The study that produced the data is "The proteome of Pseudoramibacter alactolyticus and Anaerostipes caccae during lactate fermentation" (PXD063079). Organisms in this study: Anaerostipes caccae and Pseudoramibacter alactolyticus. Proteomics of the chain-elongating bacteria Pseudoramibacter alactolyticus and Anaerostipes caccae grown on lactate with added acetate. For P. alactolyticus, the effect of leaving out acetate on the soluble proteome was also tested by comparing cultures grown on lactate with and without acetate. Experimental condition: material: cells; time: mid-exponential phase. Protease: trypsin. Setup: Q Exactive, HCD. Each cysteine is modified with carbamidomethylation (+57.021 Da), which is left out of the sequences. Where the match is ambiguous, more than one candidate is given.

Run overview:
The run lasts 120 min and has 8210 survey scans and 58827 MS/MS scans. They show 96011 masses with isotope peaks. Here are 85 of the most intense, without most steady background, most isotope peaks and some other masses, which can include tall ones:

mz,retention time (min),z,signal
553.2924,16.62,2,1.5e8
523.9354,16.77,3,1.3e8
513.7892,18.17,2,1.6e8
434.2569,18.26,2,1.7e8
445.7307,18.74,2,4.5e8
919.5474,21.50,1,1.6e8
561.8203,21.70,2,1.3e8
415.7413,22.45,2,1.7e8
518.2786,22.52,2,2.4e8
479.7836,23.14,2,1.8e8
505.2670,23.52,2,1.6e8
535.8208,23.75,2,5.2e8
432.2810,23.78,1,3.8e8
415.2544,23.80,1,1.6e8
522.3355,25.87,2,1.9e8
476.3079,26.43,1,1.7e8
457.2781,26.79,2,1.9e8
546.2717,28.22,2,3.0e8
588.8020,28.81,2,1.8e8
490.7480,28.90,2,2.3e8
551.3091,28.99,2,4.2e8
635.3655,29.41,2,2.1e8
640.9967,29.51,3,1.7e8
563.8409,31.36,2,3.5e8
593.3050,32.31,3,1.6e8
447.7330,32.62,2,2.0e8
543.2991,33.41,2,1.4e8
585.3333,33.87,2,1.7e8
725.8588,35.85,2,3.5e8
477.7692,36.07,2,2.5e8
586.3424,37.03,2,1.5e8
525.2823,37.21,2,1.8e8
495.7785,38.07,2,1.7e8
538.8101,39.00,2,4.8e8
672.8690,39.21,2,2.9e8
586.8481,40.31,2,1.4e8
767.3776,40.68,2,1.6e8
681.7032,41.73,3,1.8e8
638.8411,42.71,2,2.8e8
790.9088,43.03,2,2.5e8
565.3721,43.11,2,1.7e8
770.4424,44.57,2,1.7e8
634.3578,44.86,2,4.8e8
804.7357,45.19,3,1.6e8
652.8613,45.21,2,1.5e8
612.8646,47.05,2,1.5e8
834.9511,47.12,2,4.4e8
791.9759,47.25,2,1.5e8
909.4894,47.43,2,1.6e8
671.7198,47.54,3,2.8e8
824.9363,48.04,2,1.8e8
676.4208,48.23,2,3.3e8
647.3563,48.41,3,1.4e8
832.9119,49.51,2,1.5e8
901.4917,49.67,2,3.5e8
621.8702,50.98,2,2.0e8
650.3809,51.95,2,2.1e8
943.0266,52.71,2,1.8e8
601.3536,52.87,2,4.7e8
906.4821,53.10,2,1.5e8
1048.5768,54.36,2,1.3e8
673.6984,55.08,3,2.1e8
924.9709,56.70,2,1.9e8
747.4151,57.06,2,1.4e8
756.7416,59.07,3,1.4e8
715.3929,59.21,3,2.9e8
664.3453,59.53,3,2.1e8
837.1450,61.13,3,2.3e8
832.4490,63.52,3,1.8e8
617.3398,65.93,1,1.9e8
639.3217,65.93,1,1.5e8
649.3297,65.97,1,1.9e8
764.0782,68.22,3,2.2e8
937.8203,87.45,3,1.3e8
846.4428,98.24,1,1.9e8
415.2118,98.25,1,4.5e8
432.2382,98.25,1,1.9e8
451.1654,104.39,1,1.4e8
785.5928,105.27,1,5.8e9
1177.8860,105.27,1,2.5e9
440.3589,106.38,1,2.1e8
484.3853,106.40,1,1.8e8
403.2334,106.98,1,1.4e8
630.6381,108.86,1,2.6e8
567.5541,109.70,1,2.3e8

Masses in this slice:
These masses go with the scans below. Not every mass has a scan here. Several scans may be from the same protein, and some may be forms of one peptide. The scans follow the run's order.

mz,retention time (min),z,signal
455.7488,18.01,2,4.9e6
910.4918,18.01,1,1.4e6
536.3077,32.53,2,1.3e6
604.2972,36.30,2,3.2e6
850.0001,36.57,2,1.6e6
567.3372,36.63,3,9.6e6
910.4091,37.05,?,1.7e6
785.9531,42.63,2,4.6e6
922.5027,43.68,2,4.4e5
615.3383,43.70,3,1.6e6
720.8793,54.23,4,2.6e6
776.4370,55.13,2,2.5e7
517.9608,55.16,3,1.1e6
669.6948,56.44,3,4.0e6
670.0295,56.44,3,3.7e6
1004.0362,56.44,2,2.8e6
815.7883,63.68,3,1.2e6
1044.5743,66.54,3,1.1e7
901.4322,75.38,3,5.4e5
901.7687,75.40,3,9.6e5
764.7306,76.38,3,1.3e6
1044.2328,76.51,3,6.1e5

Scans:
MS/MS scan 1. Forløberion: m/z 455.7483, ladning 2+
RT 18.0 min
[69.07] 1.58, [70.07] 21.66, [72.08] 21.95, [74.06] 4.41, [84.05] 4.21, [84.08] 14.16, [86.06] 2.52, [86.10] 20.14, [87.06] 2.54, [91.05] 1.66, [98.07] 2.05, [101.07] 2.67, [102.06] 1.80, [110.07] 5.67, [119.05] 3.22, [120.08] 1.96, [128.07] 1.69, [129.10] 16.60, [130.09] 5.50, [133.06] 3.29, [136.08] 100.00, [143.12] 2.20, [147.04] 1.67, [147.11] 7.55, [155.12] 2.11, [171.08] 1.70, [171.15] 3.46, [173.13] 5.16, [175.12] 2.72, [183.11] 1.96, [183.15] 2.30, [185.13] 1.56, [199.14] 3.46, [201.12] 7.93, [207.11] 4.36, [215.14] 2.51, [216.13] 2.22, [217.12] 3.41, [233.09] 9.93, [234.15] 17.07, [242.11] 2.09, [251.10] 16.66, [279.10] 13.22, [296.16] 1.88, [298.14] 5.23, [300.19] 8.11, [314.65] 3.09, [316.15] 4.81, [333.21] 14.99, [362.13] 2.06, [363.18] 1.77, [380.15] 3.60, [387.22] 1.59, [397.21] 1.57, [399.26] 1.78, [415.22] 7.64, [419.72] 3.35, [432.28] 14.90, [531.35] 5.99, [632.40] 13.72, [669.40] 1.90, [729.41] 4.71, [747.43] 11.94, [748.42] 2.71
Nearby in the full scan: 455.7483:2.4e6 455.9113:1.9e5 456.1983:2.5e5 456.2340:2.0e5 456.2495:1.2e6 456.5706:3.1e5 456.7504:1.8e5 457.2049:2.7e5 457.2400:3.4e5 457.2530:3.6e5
Identified fragments:
72.08  V immonium
74.06  T immonium
84.08  K-NH3 immonium
129.10  y1-H2O
130.09  y1-NH3
136.08  Y immonium
147.11  y1
171.15  int. VV-CO
173.13  int. TV-CO
183.11  int. TV-H2O
199.14  int. VV
201.12  int. TV
216.13  y2-H2O
217.12  y2-NH3
234.15  y2
251.10  a2
279.10  b2
298.14  int. DTV-H2O
300.19  int. TVV
316.15  int. DTV
333.21  y3
362.13  b3-H2O
380.15  b3
399.26  int. TVVV
415.22  int. DTVV
432.28  y4
531.35  y5
632.40  y6
747.43  y7
Hits:
1. YDTVVVSK: very high, 99%
From: Large ribosomal subunit protein uL4 (rplD, B0MGT8, Anaerostipes caccae)

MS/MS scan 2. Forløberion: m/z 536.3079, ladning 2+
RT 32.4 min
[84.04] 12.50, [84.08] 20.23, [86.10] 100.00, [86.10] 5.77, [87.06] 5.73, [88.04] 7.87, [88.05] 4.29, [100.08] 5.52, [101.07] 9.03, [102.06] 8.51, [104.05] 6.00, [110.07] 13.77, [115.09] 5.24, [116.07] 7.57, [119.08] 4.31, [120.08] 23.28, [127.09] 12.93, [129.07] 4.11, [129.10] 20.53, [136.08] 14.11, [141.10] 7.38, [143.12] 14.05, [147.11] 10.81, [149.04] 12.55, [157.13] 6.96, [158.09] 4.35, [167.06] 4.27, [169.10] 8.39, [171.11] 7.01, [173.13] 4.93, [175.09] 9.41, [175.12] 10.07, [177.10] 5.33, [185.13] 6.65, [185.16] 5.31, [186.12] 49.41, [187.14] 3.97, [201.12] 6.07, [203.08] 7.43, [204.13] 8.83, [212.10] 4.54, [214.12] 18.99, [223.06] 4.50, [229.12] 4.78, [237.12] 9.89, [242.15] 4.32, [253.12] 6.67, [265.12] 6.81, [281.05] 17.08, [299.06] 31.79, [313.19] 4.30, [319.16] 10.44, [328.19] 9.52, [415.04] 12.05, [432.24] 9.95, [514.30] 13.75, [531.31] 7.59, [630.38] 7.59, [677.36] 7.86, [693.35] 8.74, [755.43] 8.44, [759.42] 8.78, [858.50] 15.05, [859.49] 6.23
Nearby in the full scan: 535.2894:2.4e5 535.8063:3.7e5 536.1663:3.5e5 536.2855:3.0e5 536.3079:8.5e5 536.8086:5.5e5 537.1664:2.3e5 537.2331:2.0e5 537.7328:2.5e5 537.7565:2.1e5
Identified fragments:
84.04  E-H2O immonium
84.08  K-NH3 immonium
86.10  L/I immonium
87.06  a1
88.04  D immonium
102.06  E immonium
129.10  y1-H2O
147.11  y1
186.12  a2
204.13  y2
214.12  b2
313.19  b3
319.16  y3
328.19  int. VVE
432.24  y4
531.31  y5
630.38  y6
759.42  y7
858.50  y8
Hits:
1. NVVEVVIDGK: very high, 99%
From: Cell division protein ZapA (ANACAC_00278, B0M9Q6, Anaerostipes caccae)

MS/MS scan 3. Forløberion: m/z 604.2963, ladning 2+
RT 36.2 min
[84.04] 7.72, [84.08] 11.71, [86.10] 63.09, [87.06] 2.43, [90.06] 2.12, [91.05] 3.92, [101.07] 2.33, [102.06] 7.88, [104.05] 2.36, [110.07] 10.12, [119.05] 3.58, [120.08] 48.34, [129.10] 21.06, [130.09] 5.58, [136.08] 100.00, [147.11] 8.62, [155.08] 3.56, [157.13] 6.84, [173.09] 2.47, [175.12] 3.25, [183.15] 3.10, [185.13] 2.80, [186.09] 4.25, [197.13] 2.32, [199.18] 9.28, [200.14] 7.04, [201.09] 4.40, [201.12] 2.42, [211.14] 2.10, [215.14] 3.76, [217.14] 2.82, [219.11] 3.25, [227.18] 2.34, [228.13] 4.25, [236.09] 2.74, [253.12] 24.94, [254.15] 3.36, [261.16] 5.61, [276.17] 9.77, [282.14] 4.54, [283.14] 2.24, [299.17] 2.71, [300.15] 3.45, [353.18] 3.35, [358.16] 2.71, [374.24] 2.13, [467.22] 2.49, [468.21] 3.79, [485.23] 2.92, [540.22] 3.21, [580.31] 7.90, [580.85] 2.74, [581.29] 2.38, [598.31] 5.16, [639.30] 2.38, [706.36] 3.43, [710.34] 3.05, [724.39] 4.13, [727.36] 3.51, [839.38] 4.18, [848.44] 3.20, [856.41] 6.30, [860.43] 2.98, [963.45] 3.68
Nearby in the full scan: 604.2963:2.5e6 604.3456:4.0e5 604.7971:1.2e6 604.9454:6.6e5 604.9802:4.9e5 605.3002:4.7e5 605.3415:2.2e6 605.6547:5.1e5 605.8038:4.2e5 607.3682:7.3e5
Identified fragments:
84.04  E-H2O immonium
86.10  L/I immonium
87.06  N immonium
90.06  y1
102.06  a1
136.08  Y immonium
173.09  a2
186.09  int. AN
200.14  int. NI-CO
201.09  b2
228.13  int. NI
253.12  y2
282.14  b3-H2O
299.17  int. ANI
300.15  b3
353.18  b4-H2O
358.16  int. EEV
467.22  b5-H2O
468.21  b5-NH3
485.23  b5
580.31  b6-H2O
581.29  b6-NH3
598.31  b6
710.34  b7-NH3
727.36  b7
839.38  b8-NH3
856.41  b8
Hits:
1. EAVANIEEVYA: very high, 99%
From: Large ribosomal subunit protein uL4 (rplD, B0MGT8, Anaerostipes caccae)

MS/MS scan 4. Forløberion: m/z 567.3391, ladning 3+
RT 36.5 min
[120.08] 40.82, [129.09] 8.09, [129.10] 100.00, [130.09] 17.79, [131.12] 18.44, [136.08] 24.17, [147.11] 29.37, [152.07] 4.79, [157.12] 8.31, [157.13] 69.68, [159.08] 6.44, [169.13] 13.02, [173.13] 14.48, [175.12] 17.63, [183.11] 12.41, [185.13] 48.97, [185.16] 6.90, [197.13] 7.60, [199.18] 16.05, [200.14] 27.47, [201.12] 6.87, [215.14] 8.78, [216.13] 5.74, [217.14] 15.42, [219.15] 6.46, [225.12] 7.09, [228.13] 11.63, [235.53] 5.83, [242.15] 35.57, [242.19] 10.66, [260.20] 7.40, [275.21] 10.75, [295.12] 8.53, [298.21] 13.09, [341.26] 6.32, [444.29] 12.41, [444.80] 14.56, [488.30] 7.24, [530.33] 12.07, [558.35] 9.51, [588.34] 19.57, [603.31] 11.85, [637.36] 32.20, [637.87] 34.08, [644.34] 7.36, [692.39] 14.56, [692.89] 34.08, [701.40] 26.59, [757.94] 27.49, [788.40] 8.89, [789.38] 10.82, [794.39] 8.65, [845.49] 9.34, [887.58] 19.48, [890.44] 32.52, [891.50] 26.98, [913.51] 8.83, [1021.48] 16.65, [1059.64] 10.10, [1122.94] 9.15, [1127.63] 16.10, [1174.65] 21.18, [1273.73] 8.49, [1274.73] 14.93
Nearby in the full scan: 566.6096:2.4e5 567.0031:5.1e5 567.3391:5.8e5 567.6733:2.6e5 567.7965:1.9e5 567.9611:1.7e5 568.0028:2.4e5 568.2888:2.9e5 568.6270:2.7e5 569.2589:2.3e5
Identified fragments:
120.08  F immonium
129.10  y1-H2O
130.09  y1-NH3
147.11  y1
157.13  a2
169.13  int. PV-CO
185.13  b2
197.13  int. PV
200.14  int. QV-CO
228.13  int. QV
242.15  int. LQ
242.19  int. LK
275.21  y2
298.21  b3
341.26  int. VLK
444.29  y7++
444.80  y7++ isotope
637.36  y11++
637.87  y11++ isotope
692.39  y12-H2O++
692.89  y12-NH3++
701.40  y12++
757.94  y13++
887.58  y7
1059.64  y9
1174.65  y10
1273.73  y11
1274.73  y11 isotope
Hits:
1. ALLQVDGDFRPVLKK via the M+1 peak: very high, 99%
From: Small ribosomal subunit protein uS9 (rpsI, B0MGX6, Anaerostipes caccae)

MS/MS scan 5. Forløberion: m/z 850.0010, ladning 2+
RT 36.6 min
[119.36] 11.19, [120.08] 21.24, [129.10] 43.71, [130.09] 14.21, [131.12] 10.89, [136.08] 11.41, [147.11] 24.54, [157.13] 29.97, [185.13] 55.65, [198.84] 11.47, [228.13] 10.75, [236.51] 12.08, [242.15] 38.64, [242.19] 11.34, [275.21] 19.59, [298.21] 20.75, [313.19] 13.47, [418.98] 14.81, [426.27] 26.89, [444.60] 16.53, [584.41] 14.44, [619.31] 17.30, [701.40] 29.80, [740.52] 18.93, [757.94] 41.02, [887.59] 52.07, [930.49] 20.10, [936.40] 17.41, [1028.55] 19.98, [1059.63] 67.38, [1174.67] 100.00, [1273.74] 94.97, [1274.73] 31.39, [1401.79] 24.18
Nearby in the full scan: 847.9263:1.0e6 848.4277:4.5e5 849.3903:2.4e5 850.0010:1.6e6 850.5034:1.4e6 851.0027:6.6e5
Identified fragments:
120.08  F immonium
129.10  y1-H2O
130.09  y1-NH3
147.11  y1
157.13  a2
185.13  b2
228.13  int. QV
242.15  int. LQ
242.19  int. LK
275.21  y2
298.21  b3
426.27  b4
584.41  y5
701.40  y12++
740.52  y6
757.94  y13++
887.59  y7
1059.63  y9
1174.67  y10
1273.74  y11
1401.79  y12
Hits:
1. ALLQVDGDFRPVLKK: very high, 99%
From: Small ribosomal subunit protein uS9 (rpsI, B0MGX6, Anaerostipes caccae)

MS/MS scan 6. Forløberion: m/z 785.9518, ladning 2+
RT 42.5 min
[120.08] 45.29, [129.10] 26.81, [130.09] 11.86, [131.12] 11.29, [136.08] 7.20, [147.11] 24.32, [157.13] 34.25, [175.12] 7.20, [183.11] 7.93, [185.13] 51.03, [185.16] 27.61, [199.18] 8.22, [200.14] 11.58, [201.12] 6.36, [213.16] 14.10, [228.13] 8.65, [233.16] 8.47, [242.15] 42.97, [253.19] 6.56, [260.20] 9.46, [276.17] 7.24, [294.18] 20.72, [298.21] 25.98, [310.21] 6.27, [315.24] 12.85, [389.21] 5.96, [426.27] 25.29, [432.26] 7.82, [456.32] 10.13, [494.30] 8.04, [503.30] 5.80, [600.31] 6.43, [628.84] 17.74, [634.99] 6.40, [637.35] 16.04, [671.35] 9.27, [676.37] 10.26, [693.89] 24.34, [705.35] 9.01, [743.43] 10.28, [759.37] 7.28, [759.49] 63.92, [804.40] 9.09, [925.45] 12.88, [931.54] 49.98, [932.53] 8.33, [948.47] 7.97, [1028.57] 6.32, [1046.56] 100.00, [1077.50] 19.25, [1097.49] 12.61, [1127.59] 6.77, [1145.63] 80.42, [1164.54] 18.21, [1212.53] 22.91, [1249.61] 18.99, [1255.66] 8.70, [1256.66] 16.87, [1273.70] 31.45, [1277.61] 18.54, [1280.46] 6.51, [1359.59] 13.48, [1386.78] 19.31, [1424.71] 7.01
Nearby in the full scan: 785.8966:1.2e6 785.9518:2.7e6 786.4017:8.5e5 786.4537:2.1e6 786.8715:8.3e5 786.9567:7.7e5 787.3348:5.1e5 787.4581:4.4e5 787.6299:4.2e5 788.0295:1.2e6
Relative to scan 5, this peptide measures about 128.10 Da lighter. The peaks in common include that scan's b2, b3, b4 and y1. Moved by the same mass: that scan's y5 to 456.32 (y4 here), y7 to 759.49 (y6 here), y9 to 931.54 (y8 here), y10 to 1046.56 (y9 here), y11 to 1145.63 (y10 here).
Identified fragments:
120.08  F immonium
129.10  y1-H2O
130.09  y1-NH3
147.11  y1
157.13  a2
185.13  b2
185.16  int. VL-CO
200.14  int. QV-CO
213.16  int. VL
228.13  int. QV
242.15  int. LQ
260.20  y2
298.21  b3
310.21  int. PVL
426.27  b4
456.32  y4
628.84  y11-NH3++
637.35  y11++
693.89  y12++
759.49  y6
931.54  y8
1046.56  y9
1145.63  y10
1256.66  y11-NH3
1273.70  y11
1386.78  y12
Hits:
1. ALLQVDGDFRPVLK: very high, 99%
From: Small ribosomal subunit protein uS9 (rpsI, B0MGX6, Anaerostipes caccae)

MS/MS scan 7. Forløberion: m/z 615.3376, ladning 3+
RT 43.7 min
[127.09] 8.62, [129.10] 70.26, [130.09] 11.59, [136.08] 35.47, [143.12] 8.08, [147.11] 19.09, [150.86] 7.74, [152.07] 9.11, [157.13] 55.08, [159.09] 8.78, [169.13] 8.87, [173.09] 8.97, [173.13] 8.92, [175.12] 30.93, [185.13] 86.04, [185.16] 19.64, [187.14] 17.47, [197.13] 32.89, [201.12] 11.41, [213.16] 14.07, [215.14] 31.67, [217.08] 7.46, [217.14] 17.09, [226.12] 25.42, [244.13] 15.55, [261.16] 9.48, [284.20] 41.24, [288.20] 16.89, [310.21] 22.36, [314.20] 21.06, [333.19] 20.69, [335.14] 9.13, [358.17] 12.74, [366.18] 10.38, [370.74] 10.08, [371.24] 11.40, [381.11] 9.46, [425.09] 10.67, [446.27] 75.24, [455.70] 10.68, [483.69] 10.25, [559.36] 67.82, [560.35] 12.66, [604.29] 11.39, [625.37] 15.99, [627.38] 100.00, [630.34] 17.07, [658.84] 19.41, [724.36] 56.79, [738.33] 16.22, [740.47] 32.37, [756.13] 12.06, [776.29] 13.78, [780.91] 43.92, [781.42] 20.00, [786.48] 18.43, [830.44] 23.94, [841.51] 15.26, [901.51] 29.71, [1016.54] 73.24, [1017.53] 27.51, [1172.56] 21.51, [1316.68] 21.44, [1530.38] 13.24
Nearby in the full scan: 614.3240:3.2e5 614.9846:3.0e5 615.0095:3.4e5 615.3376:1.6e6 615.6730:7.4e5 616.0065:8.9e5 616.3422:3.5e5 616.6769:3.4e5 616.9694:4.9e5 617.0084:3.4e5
Identified fragments:
157.13  a2
173.13  int. LS-CO
175.12  y1
185.13  b2
185.16  int. LV-CO
201.12  int. LS
213.16  int. LV
244.13  int. DK
284.20  b3
333.19  y3
446.27  y4
559.36  y5
630.34  y11++
658.84  y12++
724.36  y13++
780.91  y14++
786.48  y7
830.44  y15++
901.51  y8
1016.54  y9
1172.56  b11
1316.68  y12
Hits:
1. ALVIMGDKN[+0.9840]DNLILSAR: very high, 99%
From: Large ribosomal subunit protein uL4 (rplD, B0MGT8, Anaerostipes caccae)

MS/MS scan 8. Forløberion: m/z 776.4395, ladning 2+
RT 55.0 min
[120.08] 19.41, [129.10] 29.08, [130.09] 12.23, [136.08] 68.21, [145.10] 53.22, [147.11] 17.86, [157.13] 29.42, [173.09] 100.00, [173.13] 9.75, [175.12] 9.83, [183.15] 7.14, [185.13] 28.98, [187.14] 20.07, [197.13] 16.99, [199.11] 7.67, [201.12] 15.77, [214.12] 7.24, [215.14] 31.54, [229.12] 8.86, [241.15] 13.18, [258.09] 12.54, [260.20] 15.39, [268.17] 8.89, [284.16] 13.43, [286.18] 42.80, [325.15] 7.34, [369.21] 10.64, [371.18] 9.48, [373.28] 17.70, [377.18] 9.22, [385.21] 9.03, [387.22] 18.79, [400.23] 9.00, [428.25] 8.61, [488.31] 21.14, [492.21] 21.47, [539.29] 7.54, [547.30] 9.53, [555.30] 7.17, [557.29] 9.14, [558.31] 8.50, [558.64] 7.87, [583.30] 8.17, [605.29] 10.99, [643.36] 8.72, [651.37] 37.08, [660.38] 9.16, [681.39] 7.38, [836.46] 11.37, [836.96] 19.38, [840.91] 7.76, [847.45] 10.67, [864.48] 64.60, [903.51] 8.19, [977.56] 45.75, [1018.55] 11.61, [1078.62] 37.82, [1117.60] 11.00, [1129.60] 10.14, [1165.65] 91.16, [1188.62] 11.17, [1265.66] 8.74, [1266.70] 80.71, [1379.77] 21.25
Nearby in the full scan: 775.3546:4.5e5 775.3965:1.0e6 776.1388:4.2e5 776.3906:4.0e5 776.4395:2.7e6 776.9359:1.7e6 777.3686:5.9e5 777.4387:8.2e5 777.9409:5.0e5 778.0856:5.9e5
Identified fragments:
129.10  y1-H2O
130.09  y1-NH3
136.08  Y immonium
145.10  a2
147.11  y1
157.13  int. AL-CO
173.09  b2
185.13  int. AL
187.14  int. LT-CO
197.13  int. LT-H2O
201.12  int. DI-CO
214.12  int. NV
215.14  int. LT
229.12  int. DI
260.20  y2
268.17  b3-H2O
286.18  b3
369.21  b4-H2O
373.28  y3
377.18  int. NVY
387.22  b4
428.25  int. TINV
488.31  y4
492.21  int. NVYD
557.29  b6-H2O
651.37  y5
681.39  y12-H2O++
847.45  y7-NH3
864.48  y7
977.56  y8
1078.62  y9
1165.65  y10
1266.70  y11
1379.77  y12
Hits:
1. TALTSTINVYDILK: very high, 99%
From: Large ribosomal subunit protein uL4 (rplD, B0MGT8, Anaerostipes caccae)

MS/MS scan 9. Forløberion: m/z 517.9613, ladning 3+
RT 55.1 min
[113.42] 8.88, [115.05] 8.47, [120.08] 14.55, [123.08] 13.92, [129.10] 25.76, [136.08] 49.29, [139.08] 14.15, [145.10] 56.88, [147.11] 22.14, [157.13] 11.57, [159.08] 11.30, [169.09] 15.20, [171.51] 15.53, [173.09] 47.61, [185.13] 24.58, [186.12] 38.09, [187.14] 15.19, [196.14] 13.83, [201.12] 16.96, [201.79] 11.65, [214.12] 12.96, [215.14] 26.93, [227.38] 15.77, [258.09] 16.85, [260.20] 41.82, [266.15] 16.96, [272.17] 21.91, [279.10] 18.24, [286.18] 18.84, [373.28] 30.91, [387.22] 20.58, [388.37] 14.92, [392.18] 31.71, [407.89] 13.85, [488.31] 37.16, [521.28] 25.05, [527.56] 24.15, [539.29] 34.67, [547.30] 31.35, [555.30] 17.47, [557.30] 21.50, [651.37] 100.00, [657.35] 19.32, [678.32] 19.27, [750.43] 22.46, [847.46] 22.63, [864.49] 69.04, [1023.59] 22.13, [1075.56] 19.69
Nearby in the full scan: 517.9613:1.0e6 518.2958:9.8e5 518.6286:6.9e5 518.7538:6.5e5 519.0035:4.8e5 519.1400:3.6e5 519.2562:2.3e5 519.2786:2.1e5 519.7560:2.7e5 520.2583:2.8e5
The same neutral mass as scan 8, at another charge and at about the same time. Shared peaks include scan 8's b3, b4, y1, y2, y3, y4, y5 and y7.
Identified fragments:
129.10  y1-H2O
136.08  Y immonium
145.10  a2
147.11  y1
157.13  int. AL-CO
173.09  b2
185.13  int. AL
186.12  int. NV-CO
187.14  y3++
214.12  int. NV
215.14  int. LT
260.20  y2
279.10  int. YD
286.18  b3
373.28  y3
387.22  b4
392.18  int. YDI
488.31  y4
651.37  y5
750.43  y6
847.46  y7-NH3
864.49  y7
Hits:
1. TALTSTINVYDILK: very high, 99%
From: Large ribosomal subunit protein uL4 (rplD, B0MGT8, Anaerostipes caccae)

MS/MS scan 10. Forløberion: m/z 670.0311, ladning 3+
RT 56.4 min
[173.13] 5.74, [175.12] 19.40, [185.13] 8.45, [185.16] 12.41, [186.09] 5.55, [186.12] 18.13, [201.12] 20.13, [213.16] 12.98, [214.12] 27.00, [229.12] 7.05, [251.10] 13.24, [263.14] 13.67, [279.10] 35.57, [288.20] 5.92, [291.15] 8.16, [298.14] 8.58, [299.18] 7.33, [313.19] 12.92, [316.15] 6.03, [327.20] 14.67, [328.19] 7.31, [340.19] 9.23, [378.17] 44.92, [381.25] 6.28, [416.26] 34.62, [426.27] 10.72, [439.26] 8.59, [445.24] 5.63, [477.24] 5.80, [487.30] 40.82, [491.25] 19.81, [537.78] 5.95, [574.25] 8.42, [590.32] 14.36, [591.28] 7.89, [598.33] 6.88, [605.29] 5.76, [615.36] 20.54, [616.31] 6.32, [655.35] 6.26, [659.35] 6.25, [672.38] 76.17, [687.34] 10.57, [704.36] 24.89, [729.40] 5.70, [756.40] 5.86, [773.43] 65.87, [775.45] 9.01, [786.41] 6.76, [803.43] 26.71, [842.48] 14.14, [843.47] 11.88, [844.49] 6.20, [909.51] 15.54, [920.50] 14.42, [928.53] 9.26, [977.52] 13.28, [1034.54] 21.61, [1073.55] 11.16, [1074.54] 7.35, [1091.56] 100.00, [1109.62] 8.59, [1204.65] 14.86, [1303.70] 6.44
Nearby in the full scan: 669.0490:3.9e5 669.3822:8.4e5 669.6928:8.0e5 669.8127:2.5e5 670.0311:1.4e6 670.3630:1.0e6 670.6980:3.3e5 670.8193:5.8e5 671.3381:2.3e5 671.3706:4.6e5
Identified fragments:
175.12  y1
185.13  int. AI
185.16  int. VL-CO
186.09  int. GQ
186.12  int. VN-CO
213.16  int. VL
214.12  int. VN
251.10  a2
279.10  b2
288.20  y2
313.19  int. VNV
327.20  int. LVN
328.19  int. DVL
378.17  b3
416.26  y4
426.27  int. VLVN
487.30  y5
491.25  b4
590.32  b5
598.33  y6-NH3
615.36  y6
655.35  y7-NH3
672.38  y7
687.34  b6-NH3
704.36  b6
756.40  y8-NH3
773.43  y8
786.41  b7-NH3
803.43  b7
920.50  y9
977.52  y10
1034.54  y11
1073.55  y12-H2O
1074.54  y12-NH3
1091.56  y12
1204.65  y13
Hits:
1. YDVLVNVIGGGFTGQAGAIR via the M+1 peak: very high, 99%
From: Small ribosomal subunit protein uS9 (rpsI, B0MGX6, Anaerostipes caccae)

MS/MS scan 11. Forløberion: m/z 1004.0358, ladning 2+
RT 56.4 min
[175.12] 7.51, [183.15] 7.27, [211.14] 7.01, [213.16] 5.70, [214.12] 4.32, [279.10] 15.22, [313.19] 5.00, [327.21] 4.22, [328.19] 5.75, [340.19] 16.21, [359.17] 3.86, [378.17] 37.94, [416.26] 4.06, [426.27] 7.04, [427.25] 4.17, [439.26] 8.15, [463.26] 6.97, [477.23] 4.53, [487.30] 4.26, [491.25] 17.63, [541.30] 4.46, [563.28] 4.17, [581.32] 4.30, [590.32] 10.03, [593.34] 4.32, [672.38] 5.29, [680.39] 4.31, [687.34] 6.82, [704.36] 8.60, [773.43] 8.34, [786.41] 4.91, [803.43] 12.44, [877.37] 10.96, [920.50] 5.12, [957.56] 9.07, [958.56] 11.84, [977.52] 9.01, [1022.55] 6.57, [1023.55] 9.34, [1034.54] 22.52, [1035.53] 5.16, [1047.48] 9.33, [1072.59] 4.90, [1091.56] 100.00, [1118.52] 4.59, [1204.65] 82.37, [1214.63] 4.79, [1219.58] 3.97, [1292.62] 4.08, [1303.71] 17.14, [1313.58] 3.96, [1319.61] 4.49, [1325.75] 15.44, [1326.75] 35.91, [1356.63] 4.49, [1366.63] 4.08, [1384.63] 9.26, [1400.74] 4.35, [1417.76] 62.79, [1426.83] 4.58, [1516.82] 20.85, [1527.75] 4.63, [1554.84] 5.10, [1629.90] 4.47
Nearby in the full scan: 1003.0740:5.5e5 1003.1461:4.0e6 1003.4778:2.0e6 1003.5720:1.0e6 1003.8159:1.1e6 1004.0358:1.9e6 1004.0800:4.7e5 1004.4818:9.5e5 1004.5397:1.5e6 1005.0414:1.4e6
Identified fragments:
175.12  y1
213.16  int. VL
214.12  int. VN
279.10  b2
313.19  int. VNV
327.21  int. LVN
328.19  int. DVL
378.17  b3
416.26  y4
426.27  int. VLVN
427.25  int. DVLV
463.26  a4
487.30  y5
491.25  b4
590.32  b5
672.38  y7
687.34  b6-NH3
704.36  b6
773.43  y8
786.41  b7-NH3
803.43  b7
920.50  y9
977.52  y10
1034.54  y11
1091.56  y12
1204.65  y13
1303.71  y14
1400.74  y15-NH3
1417.76  y15
1516.82  y16
1629.90  y17
Hits:
1. YDVLVNVIGGGFTGQAGAIR: very high, 99%
From: Small ribosomal subunit protein uS9 (rpsI, B0MGX6, Anaerostipes caccae)

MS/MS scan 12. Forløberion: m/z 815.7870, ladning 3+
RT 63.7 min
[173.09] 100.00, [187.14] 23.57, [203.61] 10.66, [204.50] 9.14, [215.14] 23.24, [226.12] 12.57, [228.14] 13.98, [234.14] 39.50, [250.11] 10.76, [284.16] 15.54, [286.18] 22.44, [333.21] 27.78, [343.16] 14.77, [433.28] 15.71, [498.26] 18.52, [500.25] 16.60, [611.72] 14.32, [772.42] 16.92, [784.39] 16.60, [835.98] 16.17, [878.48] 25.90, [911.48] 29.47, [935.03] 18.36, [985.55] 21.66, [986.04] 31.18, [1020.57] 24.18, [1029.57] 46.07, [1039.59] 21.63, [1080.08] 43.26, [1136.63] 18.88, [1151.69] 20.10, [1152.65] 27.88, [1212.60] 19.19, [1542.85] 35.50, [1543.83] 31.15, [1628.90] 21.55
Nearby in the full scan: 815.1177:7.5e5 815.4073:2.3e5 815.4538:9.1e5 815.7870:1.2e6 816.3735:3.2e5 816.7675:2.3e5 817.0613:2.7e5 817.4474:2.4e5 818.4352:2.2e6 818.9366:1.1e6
Identified fragments:
173.09  b2
234.14  y2
286.18  b3
333.21  y3
878.48  y15++
935.03  y16++
985.55  y17++
1020.57  y9-H2O
1151.69  y10
1542.85  y13
Hits:
1. TALTSTINVYDILKYDTVVVSK via the M+2 peak: high, 85%
2. TALTSTIN[+0.9840]VYDILKYDTVVVSK via the M+1 peak: very low, 5%
A deamidated peptide is hard to tell from a heavier isotope of the unmodified one.
From: Large ribosomal subunit protein uL4 (rplD, B0MGT8, Anaerostipes caccae)

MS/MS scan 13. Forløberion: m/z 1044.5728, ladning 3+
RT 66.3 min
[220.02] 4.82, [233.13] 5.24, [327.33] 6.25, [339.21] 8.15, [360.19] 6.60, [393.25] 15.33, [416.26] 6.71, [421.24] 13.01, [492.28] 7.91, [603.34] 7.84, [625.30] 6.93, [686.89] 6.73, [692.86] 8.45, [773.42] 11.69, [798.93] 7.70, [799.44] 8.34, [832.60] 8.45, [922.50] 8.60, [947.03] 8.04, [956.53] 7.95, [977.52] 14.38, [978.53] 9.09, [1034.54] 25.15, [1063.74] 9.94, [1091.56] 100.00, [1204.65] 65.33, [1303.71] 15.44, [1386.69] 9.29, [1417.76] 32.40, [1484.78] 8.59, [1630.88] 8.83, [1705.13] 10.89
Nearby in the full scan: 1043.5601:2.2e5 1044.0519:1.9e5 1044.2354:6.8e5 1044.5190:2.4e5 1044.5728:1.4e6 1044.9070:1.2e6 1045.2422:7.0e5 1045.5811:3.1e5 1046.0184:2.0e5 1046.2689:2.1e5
Identified fragments:
339.21  b3
416.26  y4
421.24  b4-NH3
492.28  b5-NH3
692.86  b13-H2O++
773.42  y8
798.93  b15-H2O++
799.44  b15-NH3++
922.50  y19++
977.52  y10
978.53  b10-H2O
1034.54  y11
1091.56  y12
1204.65  y13
1303.71  y14
1417.76  y15
1484.78  b14-NH3
Hits:
1. QPLVATDTLGKYDVLVNVIGGGFTGQAGAIR via the M+1 peak: high, 90%
From: Small ribosomal subunit protein uS9 (rpsI, B0MGX6, Anaerostipes caccae)

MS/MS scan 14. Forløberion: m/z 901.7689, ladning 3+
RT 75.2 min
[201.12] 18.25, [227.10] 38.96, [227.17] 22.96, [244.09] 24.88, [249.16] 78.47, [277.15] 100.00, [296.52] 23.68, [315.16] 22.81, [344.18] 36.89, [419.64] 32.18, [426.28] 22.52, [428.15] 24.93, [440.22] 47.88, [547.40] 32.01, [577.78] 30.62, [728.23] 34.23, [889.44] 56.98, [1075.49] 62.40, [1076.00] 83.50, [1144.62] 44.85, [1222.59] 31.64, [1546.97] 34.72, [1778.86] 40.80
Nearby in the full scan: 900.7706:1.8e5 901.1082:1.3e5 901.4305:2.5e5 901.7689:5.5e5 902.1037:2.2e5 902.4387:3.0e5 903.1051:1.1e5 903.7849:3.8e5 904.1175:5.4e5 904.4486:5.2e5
Identified fragments:
201.12  y2-NH3
227.10  int. EP
244.09  int. GGE
249.16  a2
277.15  b2
315.16  y3-NH3
440.22  b3
889.44  y15++
1075.49  y19++
1144.62  y10
Hits:
1. LYYLGGEEPEEFMHQIASYLNAK via the M+1 peak: low, 60%
From: Cell division protein ZapA (ANACAC_00278, B0M9Q6, Anaerostipes caccae), if the peptide is right

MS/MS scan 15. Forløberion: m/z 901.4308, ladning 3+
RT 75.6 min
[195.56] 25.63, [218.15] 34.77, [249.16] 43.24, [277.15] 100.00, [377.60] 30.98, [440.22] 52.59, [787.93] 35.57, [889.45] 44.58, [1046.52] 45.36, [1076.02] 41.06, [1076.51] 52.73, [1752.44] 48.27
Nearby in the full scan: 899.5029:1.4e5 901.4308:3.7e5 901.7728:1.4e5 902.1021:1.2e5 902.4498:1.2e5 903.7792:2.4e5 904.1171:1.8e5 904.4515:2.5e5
Identified fragments:
218.15  y2
249.16  a2
277.15  b2
440.22  b3
889.45  y15++
Hits:
1. LYYLGGEEPEEFMHQIASYLNAK: low, 60%
From: Cell division protein ZapA (ANACAC_00278, B0M9Q6, Anaerostipes caccae), if the peptide is right

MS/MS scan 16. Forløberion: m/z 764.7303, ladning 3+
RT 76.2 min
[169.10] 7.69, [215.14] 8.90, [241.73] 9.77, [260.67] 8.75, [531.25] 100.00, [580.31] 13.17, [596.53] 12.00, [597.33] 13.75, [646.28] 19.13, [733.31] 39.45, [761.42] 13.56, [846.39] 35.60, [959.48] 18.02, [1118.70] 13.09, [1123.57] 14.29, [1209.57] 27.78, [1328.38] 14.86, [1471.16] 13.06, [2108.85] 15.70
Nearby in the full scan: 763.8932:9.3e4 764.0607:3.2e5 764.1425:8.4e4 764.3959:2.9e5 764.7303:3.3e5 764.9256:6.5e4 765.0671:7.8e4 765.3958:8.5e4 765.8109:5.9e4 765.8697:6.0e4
Identified fragments:
531.25  y5
580.31  b6-NH3
597.33  b6
646.28  y6
733.31  y7
846.39  y8
959.48  y9
1209.57  y11
Hits:
1. QVIANAISNAVSYLLSDPSGDR via the M+2 peak: high, 85%
From: Uncharacterized protein (ANACAC_03554, B0MIU9, Anaerostipes caccae)

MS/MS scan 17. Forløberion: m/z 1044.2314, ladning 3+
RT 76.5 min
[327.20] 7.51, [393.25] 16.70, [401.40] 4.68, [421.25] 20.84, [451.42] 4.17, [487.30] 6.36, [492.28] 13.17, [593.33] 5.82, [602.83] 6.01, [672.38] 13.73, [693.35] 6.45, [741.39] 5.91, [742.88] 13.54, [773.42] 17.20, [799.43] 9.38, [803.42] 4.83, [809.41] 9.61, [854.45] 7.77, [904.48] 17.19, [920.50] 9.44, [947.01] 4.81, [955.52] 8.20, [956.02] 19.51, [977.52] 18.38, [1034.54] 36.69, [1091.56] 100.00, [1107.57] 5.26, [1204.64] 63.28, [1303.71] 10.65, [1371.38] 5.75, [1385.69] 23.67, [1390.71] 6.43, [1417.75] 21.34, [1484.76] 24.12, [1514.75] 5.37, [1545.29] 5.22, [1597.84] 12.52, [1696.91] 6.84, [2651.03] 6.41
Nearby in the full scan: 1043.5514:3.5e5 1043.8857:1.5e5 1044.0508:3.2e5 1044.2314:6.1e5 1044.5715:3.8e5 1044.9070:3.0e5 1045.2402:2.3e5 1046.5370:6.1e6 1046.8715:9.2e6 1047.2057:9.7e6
Compared with scan 11, this peptide measures about 1123.62 Da heavier. The peaks in common include scan 11's y8, y9, y10, y11, y12, y13, y14 and y15.
Identified fragments:
327.20  int. LVN
421.25  b4-NH3
487.30  y5
492.28  b5-NH3
593.33  b6-NH3
602.83  y13++
672.38  y7
693.35  b13-NH3++
742.88  b14-NH3++
773.42  y8
799.43  b15-NH3++
809.41  b8-NH3
920.50  y9
955.52  b18-NH3++
977.52  y10
1034.54  y11
1091.56  y12
1204.64  y13
1303.71  y14
1385.69  b13-NH3
1417.75  y15
1484.76  b14-NH3
1597.84  b15-NH3
1696.91  b16-NH3
Hits:
1. QPLVATDTLGKYDVLVNVIGGGFTGQAGAIR: high, 90%
From: Small ribosomal subunit protein uS9 (rpsI, B0MGX6, Anaerostipes caccae)

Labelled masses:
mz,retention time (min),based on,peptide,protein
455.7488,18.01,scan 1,YDTVVVSK,rplD
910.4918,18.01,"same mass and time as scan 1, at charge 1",YDTVVVSK,rplD
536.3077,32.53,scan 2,NVVEVVIDGK,Cell division protein ZapA (B0M9Q6)
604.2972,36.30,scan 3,EAVANIEEVYA,rplD
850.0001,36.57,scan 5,ALLQVDGDFRPVLKK,rpsI
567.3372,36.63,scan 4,ALLQVDGDFRPVLKK via the M+1 peak,rpsI
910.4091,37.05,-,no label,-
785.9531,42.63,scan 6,ALLQVDGDFRPVLK,rpsI
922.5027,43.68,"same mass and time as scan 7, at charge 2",ALVIMGDKN[+0.9840]DNLILSAR,rplD
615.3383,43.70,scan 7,ALVIMGDKN[+0.9840]DNLILSAR,rplD
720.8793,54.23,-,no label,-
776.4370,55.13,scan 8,TALTSTINVYDILK,rplD
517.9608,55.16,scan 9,TALTSTINVYDILK,rplD
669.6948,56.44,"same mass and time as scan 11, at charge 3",YDVLVNVIGGGFTGQAGAIR,rpsI
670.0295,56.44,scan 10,YDVLVNVIGGGFTGQAGAIR via the M+1 peak,rpsI
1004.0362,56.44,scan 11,YDVLVNVIGGGFTGQAGAIR,rpsI
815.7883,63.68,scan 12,TALTSTINVYDILKYDTVVVSK via the M+2 peak,rplD
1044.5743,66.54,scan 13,QPLVATDTLGKYDVLVNVIGGGFTGQAGAIR via the M+1 peak,rpsI
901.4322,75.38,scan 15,LYYLGGEEPEEFMHQIASYLNAK (uncertain),"Cell division protein ZapA (B0M9Q6), if the peptide is right"
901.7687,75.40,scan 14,LYYLGGEEPEEFMHQIASYLNAK via the M+1 peak (uncertain),"Cell division protein ZapA (B0M9Q6), if the peptide is right"
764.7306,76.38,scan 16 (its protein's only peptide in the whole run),QVIANAISNAVSYLLSDPSGDR via the M+2 peak,Uncharacterized protein (B0MIU9) (rests on one peptide)
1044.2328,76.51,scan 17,QPLVATDTLGKYDVLVNVIGGGFTGQAGAIR,rpsI

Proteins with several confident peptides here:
- Scans 1, 3, 7, 8, 9 and 12: 5 peptides of Large ribosomal subunit protein uL4 (rplD, B0MGT8, Anaerostipes caccae). These scans cover residues 151-167 and 174-206 of its 206 residues.
- Scans 4, 5, 6, 10, 11, 13 and 17: 4 peptides of Small ribosomal subunit protein uS9 (rpsI, B0MGX6, Anaerostipes caccae). These scans cover residues 50-80 and 86-100 of its 130 residues.